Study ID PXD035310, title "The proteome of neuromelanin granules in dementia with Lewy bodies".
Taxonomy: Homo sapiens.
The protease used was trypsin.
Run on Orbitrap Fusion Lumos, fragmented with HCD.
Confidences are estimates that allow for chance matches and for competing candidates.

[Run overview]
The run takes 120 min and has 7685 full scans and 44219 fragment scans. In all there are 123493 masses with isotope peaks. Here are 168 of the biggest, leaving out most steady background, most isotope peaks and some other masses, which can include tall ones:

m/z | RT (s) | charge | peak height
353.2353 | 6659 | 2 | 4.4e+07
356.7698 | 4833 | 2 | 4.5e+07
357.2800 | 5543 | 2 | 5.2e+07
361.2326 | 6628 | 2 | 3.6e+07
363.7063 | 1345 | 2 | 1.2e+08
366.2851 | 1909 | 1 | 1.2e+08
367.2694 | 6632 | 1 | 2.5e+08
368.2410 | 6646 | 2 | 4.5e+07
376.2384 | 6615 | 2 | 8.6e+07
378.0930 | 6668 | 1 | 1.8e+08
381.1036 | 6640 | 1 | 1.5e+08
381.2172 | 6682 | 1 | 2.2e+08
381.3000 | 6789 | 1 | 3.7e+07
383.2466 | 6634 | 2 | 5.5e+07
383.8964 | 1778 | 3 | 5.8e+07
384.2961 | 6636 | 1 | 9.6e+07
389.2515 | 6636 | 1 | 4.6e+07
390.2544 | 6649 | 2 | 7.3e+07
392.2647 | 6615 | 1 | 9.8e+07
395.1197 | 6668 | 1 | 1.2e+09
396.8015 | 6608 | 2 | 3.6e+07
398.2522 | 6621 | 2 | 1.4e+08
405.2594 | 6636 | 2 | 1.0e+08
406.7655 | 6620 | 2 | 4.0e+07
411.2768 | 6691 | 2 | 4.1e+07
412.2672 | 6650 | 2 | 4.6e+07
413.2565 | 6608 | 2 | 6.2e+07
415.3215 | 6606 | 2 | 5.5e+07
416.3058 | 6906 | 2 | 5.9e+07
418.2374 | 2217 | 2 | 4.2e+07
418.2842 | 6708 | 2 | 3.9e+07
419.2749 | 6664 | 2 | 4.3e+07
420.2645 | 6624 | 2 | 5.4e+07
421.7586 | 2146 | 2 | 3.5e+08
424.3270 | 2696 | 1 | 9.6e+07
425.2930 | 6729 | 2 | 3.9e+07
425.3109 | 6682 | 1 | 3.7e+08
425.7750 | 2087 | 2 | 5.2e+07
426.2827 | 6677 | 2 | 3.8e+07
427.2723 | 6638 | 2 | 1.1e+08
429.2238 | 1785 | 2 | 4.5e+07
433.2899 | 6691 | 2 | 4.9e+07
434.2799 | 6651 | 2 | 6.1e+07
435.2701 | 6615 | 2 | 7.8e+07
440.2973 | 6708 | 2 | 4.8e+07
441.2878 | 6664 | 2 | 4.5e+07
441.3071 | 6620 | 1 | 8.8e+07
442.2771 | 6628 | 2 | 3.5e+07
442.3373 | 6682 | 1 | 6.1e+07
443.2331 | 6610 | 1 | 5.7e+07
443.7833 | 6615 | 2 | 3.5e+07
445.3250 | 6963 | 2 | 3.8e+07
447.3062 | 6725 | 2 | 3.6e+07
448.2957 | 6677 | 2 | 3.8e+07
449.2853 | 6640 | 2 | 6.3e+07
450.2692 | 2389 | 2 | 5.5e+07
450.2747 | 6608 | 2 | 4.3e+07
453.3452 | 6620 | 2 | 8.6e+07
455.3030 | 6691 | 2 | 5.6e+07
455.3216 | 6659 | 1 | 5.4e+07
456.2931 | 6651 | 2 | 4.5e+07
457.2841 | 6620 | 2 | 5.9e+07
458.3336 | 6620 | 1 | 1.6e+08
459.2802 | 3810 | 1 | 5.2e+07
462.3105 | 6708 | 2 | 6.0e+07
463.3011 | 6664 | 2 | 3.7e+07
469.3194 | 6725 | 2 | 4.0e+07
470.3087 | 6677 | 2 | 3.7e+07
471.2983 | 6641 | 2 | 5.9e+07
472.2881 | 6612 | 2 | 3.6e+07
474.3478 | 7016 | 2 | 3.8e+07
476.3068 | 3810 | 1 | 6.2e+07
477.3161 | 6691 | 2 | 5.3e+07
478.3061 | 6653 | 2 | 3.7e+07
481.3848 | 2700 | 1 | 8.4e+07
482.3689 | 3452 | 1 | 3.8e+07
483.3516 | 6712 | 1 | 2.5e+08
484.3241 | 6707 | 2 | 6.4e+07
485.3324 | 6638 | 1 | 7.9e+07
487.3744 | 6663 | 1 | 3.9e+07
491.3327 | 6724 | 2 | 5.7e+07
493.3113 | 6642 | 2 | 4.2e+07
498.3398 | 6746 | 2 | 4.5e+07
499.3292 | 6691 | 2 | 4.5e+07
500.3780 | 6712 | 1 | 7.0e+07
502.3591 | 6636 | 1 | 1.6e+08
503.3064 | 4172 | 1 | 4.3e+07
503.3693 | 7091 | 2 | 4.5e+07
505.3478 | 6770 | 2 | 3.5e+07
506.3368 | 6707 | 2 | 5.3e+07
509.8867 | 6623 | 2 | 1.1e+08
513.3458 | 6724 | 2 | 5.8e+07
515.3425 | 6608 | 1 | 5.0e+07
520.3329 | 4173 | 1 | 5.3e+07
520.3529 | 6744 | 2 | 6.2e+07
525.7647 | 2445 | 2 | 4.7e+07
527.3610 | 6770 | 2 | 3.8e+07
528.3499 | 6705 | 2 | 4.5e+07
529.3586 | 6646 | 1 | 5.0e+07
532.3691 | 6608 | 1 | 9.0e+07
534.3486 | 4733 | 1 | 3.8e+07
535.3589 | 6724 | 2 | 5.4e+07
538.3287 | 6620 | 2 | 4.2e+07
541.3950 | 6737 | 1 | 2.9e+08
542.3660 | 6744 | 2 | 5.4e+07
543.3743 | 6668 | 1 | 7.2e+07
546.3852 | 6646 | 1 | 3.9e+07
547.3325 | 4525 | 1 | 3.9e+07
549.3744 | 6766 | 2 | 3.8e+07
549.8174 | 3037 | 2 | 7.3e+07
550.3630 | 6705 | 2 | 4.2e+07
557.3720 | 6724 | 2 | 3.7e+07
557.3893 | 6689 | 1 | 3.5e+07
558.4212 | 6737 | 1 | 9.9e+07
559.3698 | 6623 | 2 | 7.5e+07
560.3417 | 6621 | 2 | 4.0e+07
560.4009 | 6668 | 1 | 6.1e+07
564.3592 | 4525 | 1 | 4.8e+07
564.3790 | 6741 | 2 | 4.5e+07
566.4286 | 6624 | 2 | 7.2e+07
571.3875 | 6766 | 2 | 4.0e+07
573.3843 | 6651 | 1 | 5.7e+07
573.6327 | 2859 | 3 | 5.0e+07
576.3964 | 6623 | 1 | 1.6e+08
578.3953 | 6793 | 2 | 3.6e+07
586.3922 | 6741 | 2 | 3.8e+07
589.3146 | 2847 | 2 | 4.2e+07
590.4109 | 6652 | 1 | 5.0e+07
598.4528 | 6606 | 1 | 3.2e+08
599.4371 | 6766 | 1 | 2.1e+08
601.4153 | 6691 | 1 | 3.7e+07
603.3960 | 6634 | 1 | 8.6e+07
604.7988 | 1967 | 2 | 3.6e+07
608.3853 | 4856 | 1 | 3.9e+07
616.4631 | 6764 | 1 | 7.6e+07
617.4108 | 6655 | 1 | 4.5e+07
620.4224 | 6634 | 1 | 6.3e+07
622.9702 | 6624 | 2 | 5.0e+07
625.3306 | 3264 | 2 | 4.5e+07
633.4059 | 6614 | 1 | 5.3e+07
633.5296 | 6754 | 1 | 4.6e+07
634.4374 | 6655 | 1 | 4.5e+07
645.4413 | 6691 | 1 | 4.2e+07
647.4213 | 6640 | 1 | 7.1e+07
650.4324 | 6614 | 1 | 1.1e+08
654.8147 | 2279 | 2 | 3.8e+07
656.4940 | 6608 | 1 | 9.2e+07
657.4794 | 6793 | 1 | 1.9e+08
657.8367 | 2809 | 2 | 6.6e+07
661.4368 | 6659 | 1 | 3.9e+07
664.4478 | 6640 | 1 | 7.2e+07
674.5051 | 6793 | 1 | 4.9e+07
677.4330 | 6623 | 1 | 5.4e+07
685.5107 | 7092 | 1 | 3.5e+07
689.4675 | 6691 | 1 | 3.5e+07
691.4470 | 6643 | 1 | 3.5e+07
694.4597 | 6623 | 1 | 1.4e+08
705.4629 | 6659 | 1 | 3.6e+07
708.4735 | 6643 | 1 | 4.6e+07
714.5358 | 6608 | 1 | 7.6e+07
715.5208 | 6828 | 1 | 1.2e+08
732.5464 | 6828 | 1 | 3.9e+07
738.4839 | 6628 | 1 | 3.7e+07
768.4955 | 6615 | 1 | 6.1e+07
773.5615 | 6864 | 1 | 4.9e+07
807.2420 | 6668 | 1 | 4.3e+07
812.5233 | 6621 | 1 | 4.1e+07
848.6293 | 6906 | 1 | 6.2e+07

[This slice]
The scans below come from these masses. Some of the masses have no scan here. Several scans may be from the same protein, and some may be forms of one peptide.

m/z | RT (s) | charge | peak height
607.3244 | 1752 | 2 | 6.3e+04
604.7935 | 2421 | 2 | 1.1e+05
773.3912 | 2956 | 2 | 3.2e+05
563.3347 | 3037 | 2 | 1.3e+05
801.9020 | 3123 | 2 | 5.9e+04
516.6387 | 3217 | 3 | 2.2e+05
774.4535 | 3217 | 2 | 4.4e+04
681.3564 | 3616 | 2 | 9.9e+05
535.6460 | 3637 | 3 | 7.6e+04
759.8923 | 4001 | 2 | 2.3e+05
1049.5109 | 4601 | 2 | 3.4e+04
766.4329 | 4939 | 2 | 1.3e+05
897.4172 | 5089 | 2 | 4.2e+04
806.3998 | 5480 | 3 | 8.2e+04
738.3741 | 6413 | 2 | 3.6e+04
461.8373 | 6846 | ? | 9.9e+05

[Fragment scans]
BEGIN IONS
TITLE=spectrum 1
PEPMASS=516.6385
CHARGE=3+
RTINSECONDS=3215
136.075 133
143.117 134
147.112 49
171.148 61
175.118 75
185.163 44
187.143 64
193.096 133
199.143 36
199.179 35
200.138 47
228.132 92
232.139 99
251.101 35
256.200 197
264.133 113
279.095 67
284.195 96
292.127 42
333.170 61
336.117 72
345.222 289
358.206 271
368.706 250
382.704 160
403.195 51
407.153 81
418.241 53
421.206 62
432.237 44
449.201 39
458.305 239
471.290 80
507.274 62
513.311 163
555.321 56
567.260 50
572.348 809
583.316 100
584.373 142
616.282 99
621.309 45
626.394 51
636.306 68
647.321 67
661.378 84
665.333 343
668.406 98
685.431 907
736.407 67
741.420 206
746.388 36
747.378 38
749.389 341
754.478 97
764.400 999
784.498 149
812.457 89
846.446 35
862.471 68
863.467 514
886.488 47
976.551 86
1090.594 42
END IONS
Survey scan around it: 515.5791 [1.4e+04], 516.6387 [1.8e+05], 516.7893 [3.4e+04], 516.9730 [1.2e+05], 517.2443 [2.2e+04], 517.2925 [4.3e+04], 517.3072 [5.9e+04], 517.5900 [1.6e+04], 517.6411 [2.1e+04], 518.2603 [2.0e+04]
Peptide matches:
- VVQHSNVVINLIGR | 99%
Protein: NADH dehydrogenase [ubiquinone] 1 alpha subcomplex subunit 9, mitochondrial (NDUFA9, Q16795)
Peaks accounted for: b_7 764.400; y_6 685.431; y_5 572.348; b_8 863.467; b_6 665.333; y_3 345.222; y_4 458.305; b_7^2+ 382.704; y_7 784.498; y_2 232.139; y_6-NH3 668.406; LIG internal 284.195; VQ internal 228.132; b_9 976.551; y_1 175.118; b_6-H2O 647.321; a_7 736.407; b_6^2+ 333.170; a_2 171.148; y_5-NH3 555.321; VQ-CO internal 200.138; b_8^2+ 432.237; b_10 1090.594; b_7-NH3 747.378; b_7-H2O 746.388; b_2 199.143; b_8-NH3 846.446

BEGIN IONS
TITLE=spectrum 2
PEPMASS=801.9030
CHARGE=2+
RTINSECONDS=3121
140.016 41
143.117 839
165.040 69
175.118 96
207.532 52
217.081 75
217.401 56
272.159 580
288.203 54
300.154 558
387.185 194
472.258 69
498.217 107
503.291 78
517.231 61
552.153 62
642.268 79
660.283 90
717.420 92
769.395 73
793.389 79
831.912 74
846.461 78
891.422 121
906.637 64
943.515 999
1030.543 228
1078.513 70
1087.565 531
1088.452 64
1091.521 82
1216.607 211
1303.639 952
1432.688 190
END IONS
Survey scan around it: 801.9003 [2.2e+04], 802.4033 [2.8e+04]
Peptide matches:
- [Carbamidomethyl]-LESEGSPETLTNLR | 80%
Protein: Very-long-chain (3R)-3-hydroxyacyl-CoA dehydratase 3 (HACD3, Q9P035), if the peptide is right
Peaks accounted for: y_8 943.515; y_12 1303.639; a_1 143.117; a_2 272.159; b_2 300.154; y_10 1087.565; y_9 1030.543; y_11 1216.607; b_3 387.185; y_13 1432.688; b_4-H2O 498.217; y_1 175.118; y_6 717.420; b_6 660.283; b_6-H2O 642.268; precursor-NH3^2+ 793.389; y_7 846.461; y_4 503.291; ES internal 217.081; y_8^2+ 472.258; y_2 288.203

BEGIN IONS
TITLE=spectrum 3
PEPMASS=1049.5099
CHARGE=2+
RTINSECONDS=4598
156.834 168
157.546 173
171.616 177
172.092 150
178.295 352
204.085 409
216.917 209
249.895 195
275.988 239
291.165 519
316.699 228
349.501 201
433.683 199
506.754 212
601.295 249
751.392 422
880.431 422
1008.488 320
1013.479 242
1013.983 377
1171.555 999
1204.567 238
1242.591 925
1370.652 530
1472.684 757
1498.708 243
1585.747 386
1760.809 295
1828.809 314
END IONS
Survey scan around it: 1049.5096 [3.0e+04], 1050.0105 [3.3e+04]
Peptide matches:
- GIVDQSQQAYQEAFEISK[Carbamidomethyl] | 40%
- GIVDQSQQAYQEAFE[Carbamidomethyl]ISK | 15%
The fragments leave the site open.
Protein: 14-3-3 protein zeta/delta (YWHAZ, P63104), if the peptide is right
Peaks accounted for (first sequence): y_9 1171.555; y_10 1242.591; y_11 1370.652; y_2 291.165; y_6 751.392; y_7 880.431; y_13 1585.747; y_8 1008.488; y_15 1828.809; y_12 1498.708

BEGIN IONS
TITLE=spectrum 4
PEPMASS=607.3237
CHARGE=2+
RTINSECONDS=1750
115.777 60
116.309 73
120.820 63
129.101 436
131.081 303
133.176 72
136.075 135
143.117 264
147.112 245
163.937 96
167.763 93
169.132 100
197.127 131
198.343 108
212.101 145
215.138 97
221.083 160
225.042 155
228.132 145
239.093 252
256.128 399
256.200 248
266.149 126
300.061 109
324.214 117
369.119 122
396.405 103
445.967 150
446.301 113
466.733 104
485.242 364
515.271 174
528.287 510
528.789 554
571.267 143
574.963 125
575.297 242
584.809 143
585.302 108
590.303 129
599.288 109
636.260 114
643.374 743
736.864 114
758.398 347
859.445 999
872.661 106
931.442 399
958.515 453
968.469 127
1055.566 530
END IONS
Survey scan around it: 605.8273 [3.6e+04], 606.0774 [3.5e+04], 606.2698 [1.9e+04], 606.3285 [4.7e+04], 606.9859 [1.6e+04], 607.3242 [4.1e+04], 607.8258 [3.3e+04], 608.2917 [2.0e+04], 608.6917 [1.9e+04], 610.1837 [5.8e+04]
Peptide matches:
- [Carbamidomethyl]-TPVTDPATGAVK | 70%
Protein: Very long-chain specific acyl-CoA dehydrogenase, mitochondrial (ACADVL, P49748), if the peptide is right
Peaks accounted for: y_9 859.445; y_7 643.374; y_11^2+ isotope 528.789; y_11 1055.566; y_11^2+ 528.287; y_10 958.515; y_1-H2O 129.101; b_2 256.128; y_8 758.398; a_1 131.081; y_1 147.112; a_2 228.132; b_5 571.267; PV internal 197.127; b_10 968.469; PV-CO internal 169.132

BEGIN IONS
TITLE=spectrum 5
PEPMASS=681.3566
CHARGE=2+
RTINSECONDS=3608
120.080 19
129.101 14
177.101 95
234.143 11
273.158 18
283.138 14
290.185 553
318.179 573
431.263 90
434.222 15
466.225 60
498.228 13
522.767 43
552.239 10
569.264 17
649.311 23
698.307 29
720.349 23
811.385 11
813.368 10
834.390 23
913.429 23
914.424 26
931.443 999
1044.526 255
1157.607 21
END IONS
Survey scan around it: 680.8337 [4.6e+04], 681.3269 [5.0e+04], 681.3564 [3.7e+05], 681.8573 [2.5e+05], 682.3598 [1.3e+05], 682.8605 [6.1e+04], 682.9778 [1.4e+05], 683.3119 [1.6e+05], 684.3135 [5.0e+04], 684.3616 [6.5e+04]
Peptide matches:
- [Carbamidomethyl]-FLIPNASQAESK | 85%
Protein: 14-3-3 protein zeta/delta (YWHAZ, P63104)
Peaks accounted for: y_9 931.443; b_2 318.179; a_2 290.185; y_10 1044.526; a_1 177.101; b_3 431.263; y_9^2+ 466.225; y_10^2+ 522.767; y_9-NH3 914.424; y_7 720.349; y_9-H2O 913.429; y_6 649.311; y_8 834.390; y_11 1157.607; immonium F 120.080; PNASQA internal 569.264; y_4 434.222; y_1-H2O 129.101; PNA internal 283.138; PNASQ internal 498.228; y_2 234.143

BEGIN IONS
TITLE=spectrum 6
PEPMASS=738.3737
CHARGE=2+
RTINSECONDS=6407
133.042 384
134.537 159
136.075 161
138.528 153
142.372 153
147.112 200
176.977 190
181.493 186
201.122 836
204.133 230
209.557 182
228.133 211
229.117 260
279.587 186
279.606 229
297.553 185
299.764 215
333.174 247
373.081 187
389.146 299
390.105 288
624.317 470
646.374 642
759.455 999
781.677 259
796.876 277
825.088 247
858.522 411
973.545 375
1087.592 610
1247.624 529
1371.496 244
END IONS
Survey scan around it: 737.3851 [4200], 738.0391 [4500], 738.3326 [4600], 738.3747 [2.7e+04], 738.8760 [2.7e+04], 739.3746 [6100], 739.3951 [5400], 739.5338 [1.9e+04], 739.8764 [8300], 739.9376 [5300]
Peptide matches:
- DIC[Carbamidomethyl]NDVLSLLE[Carbamidomethyl]K | 60%
- DIC[Carbamidomethyl]NDVLSLLEK[Carbamidomethyl] | 15%
The fragments leave the site open.
Protein: 14-3-3 protein zeta/delta (YWHAZ, P63104), if the peptide is right
Peaks accounted for (first sequence): y_6 759.455; a_2 201.122; y_5 646.374; y_9 1087.592; y_10 1247.624; y_10^2+ 624.317; y_7 858.522; immonium C(cam) 133.042; y_8 973.545; b_3 389.146; C[Carbamidomethyl]ND internal 390.105; b_2 229.117; y_2 333.174; y_1 147.112

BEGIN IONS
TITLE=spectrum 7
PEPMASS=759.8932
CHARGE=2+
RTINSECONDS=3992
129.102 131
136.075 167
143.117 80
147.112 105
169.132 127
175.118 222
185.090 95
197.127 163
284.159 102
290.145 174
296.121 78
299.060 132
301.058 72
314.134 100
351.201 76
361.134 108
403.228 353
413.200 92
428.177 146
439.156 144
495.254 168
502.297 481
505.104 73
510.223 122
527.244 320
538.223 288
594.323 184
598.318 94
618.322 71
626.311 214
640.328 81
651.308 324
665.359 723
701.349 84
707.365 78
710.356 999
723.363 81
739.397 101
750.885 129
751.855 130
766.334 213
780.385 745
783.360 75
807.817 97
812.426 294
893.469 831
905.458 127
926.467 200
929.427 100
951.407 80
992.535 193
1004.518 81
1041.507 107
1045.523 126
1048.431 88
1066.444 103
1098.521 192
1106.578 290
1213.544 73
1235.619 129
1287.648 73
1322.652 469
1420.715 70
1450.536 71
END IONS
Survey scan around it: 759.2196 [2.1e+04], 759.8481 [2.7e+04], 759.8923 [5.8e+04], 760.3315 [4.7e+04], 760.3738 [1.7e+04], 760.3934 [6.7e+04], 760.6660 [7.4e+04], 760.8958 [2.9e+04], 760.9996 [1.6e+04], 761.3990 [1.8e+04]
Peptide matches:
- VPSENVLGEVGSGFK | 99%
Protein: Very long-chain specific acyl-CoA dehydrogenase, mitochondrial (ACADVL, P49748)
Peaks accounted for: y_14^2+ 710.356; y_9 893.469; y_8 780.385; y_13 1322.652; b_5 527.244; y_11 1106.578; b_6 626.311; y_10 992.535; y_6 594.323; y_5 495.254; b_2 197.127; PSEN internal 428.177; y_1-H2O 129.102; precursor-H2O^2+ 750.885; y_12 1235.619; a_2 169.132; y_1 147.112; b_3 284.159; b_7 739.397; PSE internal 314.134; PS internal 185.090; a_6 598.318; b_4 413.200; y_14-H2O^2+ 701.349; PSENVL internal 640.328; y_7 723.363; PSE-H2O internal 296.121; y_3 351.201

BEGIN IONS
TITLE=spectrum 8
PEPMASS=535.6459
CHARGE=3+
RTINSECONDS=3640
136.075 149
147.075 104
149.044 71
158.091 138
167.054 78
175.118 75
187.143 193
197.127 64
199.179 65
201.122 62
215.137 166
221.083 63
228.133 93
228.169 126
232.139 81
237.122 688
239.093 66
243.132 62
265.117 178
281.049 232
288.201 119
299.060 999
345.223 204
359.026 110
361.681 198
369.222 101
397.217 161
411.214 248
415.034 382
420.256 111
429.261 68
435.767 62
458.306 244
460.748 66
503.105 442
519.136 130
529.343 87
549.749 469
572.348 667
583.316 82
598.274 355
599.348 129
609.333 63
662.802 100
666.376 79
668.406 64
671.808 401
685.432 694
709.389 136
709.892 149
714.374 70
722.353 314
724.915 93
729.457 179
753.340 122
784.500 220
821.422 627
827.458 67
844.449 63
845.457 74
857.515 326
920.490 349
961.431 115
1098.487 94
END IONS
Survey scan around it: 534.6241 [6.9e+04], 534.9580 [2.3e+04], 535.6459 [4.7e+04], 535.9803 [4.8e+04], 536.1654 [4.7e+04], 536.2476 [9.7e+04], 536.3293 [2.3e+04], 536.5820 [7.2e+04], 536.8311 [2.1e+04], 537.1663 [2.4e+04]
Against scan 1, this peptide measures about 57.02 Da heavier. Shared peaks include scan 1's y_1, y_2, y_3, y_4, y_5, y_6 and y_7. Moved by the same mass, divided by the ion's charge: that scan's b_6 to 722.353, b_6^2+ to 361.681, b_7 to 821.422, b_7^2+ to 411.214, b_8 to 920.490.
Peptide matches:
- [Carbamidomethyl]-VVQHSNVVINLIGR | 70%
- VVQH[Carbamidomethyl]SNVVINLIGR | 10%
The fragments leave the site open.
Protein: NADH dehydrogenase [ubiquinone] 1 alpha subcomplex subunit 9, mitochondrial (NDUFA9, Q16795), if the peptide is right
Peaks accounted for (first sequence): y_6 685.432; y_5 572.348; b_7 821.422; b_8 920.490; b_6 722.353; b_7^2+ 411.214; y_4 458.306; y_7 784.500; y_3 345.223; b_6^2+ 361.681; y_1-NH3 158.091; a_2 228.169; y_13^2+ 724.915; y_2 232.139; y_12-H2O^2+ 666.376; y_1 175.118; b_8^2+ 460.748; y_6-NH3 668.406

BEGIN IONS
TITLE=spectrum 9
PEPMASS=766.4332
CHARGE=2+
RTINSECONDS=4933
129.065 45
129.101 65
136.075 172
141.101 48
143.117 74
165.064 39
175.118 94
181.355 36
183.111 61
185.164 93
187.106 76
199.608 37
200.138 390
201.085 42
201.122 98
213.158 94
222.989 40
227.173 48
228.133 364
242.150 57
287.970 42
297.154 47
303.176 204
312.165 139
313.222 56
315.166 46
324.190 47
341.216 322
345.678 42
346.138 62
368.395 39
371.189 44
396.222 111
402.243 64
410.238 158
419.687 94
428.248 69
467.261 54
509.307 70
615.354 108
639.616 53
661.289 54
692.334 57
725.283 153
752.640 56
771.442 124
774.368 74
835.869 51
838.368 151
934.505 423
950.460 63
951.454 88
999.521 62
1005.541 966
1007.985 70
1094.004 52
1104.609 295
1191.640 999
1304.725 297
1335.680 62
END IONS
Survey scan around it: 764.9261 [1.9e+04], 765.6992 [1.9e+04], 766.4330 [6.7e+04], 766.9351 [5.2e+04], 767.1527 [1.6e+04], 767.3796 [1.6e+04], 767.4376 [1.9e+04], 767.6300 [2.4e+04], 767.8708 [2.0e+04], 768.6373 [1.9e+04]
Peptide matches:
- NLLSVAYK[Formyl]NVVGAR | 90%
Protein: 14-3-3 protein zeta/delta (YWHAZ, P63104) (or a close relative)
Peaks accounted for: y_11 1191.640; y_9 1005.541; y_8 934.505; a_2 200.138; b_2 228.133; b_3 341.216; y_12 1304.725; y_10 1104.609; y_3 303.176; immonium Y 136.075; b_4-H2O 410.238; y_7 771.442; y_6 615.354; LS internal 201.122; y_1 175.118; SV internal 187.106; b_5-H2O 509.307; b_4 428.248; y_4 402.243; LS-H2O internal 183.111; a_3 313.222; LL internal 227.173; b_3-NH3 324.190; GA internal 129.065

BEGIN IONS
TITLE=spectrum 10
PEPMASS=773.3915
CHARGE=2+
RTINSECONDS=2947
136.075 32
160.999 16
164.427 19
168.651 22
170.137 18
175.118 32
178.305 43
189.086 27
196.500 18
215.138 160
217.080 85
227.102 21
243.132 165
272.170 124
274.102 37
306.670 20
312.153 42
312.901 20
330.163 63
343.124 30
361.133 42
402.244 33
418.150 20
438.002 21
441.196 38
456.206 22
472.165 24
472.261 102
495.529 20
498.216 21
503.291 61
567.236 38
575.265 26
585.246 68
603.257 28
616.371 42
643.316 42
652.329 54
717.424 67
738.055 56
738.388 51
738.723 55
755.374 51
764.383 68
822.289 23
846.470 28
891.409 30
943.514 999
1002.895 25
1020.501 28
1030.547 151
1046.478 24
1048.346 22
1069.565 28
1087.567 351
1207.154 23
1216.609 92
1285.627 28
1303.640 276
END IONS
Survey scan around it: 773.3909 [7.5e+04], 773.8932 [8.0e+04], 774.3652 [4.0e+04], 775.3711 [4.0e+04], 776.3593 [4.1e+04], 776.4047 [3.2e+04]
Peptide matches:
- LESEGSPETLTNLR | 99%
Protein: Very-long-chain (3R)-3-hydroxyacyl-CoA dehydratase 3 (HACD3, Q9P035)
Peaks accounted for: y_8 943.514; y_10 1087.567; y_12 1303.640; b_2 243.132; a_2 215.138; y_9 1030.547; y_8^2+ 472.261; y_11 1216.609; ES internal 217.080; precursor-H2O^2+ 764.383; b_6-H2O 585.246; y_6 717.424; b_3 330.163; y_4 503.291; y_12^2+ 652.329; y_12-H2O^2+ 643.316; SEGS internal 361.133; b_3-H2O 312.153; y_5 616.371; b_4-H2O 441.196; SEG internal 274.102; y_3 402.244; y_1 175.118; y_7 846.470; y_10-H2O 1069.565; y_12-H2O 1285.627; b_6 603.257; ES-CO internal 189.086; a_6 575.265; b_5-H2O 498.216; PE internal 227.102

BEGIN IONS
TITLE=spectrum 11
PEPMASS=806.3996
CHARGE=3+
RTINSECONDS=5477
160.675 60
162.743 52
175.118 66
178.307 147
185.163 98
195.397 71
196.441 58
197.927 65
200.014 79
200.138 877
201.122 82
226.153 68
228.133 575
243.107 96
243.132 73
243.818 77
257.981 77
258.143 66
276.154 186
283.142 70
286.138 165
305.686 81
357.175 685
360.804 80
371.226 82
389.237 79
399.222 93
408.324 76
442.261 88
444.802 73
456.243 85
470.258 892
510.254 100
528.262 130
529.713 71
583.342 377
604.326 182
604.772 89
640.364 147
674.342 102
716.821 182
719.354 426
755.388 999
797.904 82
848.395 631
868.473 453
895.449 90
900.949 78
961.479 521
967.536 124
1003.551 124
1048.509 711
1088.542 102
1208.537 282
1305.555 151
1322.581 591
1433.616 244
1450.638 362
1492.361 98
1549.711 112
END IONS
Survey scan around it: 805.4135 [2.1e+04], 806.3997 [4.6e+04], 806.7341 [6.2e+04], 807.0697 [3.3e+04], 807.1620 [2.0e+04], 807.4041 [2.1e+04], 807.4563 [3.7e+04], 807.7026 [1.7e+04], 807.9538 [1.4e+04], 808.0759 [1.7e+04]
Peptide matches:
- [Carbamidomethyl]-AVELLGDIVQNC[Carbamidomethyl]SLEDSQIEK | 70%
Protein: Cytochrome b-c1 complex subunit 1, mitochondrial (UQCRC1, P31930), if the peptide is right
Peaks accounted for: b_7 755.388; b_4 470.258; a_2 200.138; y_9 1048.509; b_3 357.175; y_7 848.395; y_11 1322.581; b_2 228.133; y_8 961.479; b_8 868.473; y_6 719.354; b_5 583.342; y_12 1450.638; y_10 1208.537; y_12-NH3 1433.616; y_2 276.154; y_12-H2O^2+ 716.821; y_5 604.326; LGD internal 286.138; y_11-NH3 1305.555; b_6 640.364; b_9 967.536; y_13 1549.711; QN internal 243.107; LLGD internal 399.222; y_10^2+ 604.772; a_4 442.261; DIVQ internal 456.243; SL internal 201.122; y_3-H2O 371.226; y_3 389.237; EL internal 243.132; y_2-H2O 258.143

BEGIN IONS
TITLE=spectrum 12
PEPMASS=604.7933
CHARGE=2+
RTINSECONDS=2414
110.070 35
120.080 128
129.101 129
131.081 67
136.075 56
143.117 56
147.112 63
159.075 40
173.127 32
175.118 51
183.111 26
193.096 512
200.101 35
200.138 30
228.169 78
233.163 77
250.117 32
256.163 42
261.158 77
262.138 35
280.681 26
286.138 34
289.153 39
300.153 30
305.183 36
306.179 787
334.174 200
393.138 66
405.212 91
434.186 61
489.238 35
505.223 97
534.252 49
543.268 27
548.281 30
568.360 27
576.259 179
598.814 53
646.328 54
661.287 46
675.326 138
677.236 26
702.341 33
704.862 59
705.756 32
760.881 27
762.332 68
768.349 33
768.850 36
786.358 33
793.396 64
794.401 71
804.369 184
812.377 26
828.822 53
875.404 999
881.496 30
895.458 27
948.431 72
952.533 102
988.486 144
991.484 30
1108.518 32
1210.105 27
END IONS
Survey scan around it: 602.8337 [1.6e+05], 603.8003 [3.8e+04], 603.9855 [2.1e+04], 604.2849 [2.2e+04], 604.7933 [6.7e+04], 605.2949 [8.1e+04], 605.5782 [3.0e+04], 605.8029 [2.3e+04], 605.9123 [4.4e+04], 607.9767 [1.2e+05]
Peptide matches:
- [Carbamidomethyl]-YLAEVAAGDDK | 85%
Protein: 14-3-3 protein zeta/delta (YWHAZ, P63104)
Peaks accounted for: y_9 875.404; a_2 306.179; a_1 193.096; b_2 334.174; y_8 804.369; y_6 576.259; y_10 988.486; y_7 675.326; y_1-H2O 129.101; y_5 505.223; b_3 405.212; y_1 147.112; y_4 434.186; immonium Y 136.075; b_4 534.252; y_2 262.138; AAG internal 200.101; y_8-H2O 786.358; AEV internal 300.153

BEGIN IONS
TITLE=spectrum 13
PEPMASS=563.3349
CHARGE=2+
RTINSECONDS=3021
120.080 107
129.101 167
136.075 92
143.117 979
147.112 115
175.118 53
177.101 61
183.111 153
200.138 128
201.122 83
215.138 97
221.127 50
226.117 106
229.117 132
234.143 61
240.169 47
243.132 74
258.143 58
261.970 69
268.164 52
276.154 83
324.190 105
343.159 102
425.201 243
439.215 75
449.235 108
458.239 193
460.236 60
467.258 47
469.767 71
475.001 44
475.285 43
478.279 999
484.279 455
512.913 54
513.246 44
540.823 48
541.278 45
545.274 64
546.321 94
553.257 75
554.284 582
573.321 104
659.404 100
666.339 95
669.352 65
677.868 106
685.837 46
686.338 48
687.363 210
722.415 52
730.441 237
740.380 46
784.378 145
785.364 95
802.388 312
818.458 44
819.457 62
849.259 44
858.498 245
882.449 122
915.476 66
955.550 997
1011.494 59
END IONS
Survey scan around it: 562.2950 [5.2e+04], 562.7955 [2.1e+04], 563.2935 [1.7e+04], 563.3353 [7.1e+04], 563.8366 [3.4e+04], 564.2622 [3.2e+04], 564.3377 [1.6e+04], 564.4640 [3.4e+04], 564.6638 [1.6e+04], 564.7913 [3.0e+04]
Peptide matches:
- [Carbamidomethyl]-IPQAIAQLSK | 85%
Protein: NADH dehydrogenase [ubiquinone] 1 alpha subcomplex subunit 9, mitochondrial (NDUFA9, Q16795)
Peaks accounted for: y_9^2+ 478.279; y_9 955.550; a_1 143.117; y_8 858.498; y_7 730.441; y_1-H2O 129.101; LS-H2O internal 183.111; y_1 147.112; PQ internal 226.117; y_6 659.404; y_5 546.321; LS internal 201.122; y_9-NH3^2+ 469.767; y_2 234.143; b_2 268.164; a_2 240.169; b_4 467.258; y_4 475.285

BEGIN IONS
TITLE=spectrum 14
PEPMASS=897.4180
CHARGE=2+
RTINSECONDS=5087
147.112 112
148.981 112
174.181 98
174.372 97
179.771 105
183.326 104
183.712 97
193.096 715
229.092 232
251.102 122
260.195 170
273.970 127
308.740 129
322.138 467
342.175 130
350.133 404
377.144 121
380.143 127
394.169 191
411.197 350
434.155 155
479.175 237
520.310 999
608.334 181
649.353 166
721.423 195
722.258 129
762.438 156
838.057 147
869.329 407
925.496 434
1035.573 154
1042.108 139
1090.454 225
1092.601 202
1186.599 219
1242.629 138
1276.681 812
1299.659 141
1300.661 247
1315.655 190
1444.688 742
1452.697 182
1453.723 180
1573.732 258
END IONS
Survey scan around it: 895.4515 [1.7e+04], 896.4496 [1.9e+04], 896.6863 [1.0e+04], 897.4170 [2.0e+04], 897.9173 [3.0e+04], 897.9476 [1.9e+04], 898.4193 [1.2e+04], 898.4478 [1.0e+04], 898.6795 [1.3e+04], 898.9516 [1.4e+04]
Peptide matches:
- [Carbamidomethyl]-YEEENFYLEPYLK | 85%
Protein: Cytochrome b-c1 complex subunit 7 (UQCRB, P14927)
Peaks accounted for: y_4 520.310; y_11 1444.688; a_1 193.096; a_2 322.138; y_7 925.496; b_6 869.329; b_2 350.133; y_12 1573.732; b_3 479.175; y_9 1186.599; y_10 1315.655; y_2 260.195; y_5 649.353; y_6 762.438; b_5 722.258; y_1 147.112

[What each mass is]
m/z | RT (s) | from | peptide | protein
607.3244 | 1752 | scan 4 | [Carbamidomethyl]-TPVTDPATGAVK (uncertain) | ACADVL, if the peptide is right
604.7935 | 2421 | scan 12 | [Carbamidomethyl]-YLAEVAAGDDK | YWHAZ
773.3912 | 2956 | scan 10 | LESEGSPETLTNLR | HACD3
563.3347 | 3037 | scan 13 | [Carbamidomethyl]-IPQAIAQLSK | NDUFA9
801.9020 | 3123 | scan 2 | [Carbamidomethyl]-LESEGSPETLTNLR (uncertain) | HACD3, if the peptide is right
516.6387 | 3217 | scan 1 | VVQHSNVVINLIGR | NDUFA9
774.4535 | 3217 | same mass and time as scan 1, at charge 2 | VVQHSNVVINLIGR | NDUFA9
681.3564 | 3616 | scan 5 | [Carbamidomethyl]-FLIPNASQAESK | YWHAZ
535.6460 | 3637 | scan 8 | [Carbamidomethyl]-VVQHSNVVINLIGR (uncertain) | NDUFA9, if the peptide is right
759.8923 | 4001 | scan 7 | VPSENVLGEVGSGFK | ACADVL
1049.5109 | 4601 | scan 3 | GIVDQSQQAYQEAFEISK[Carbamidomethyl] (only a guess) | YWHAZ, if the peptide is right
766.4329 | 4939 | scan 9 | NLLSVAYK[Formyl]NVVGAR | YWHAZ (or a close relative)
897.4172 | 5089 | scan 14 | [Carbamidomethyl]-YEEENFYLEPYLK | UQCRB
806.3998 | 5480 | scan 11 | [Carbamidomethyl]-AVELLGDIVQNC[Carbamidomethyl]SLEDSQIEK (uncertain) | UQCRC1, if the peptide is right
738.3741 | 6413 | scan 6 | DIC[Carbamidomethyl]NDVLSLLE[Carbamidomethyl]K (uncertain) | YWHAZ, if the peptide is right
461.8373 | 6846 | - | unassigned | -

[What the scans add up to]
- Scans 1 and 13: 2 peptides of NADH dehydrogenase [ubiquinone] 1 alpha subcomplex subunit 9, mitochondrial (NDUFA9, Q16795). These scans cover residues 119-132 and 148-157 of its 377 residues. Scan 8 may belong here too.
- Scans 5, 9 and 12: 3 peptides of 14-3-3 protein zeta/delta (YWHAZ, P63104). These scans cover residues 42-55, 104-115 and 128-138 of its 245 residues. 1 of the peptides could also come from a close relative. Scans 3 and 6 may belong here too.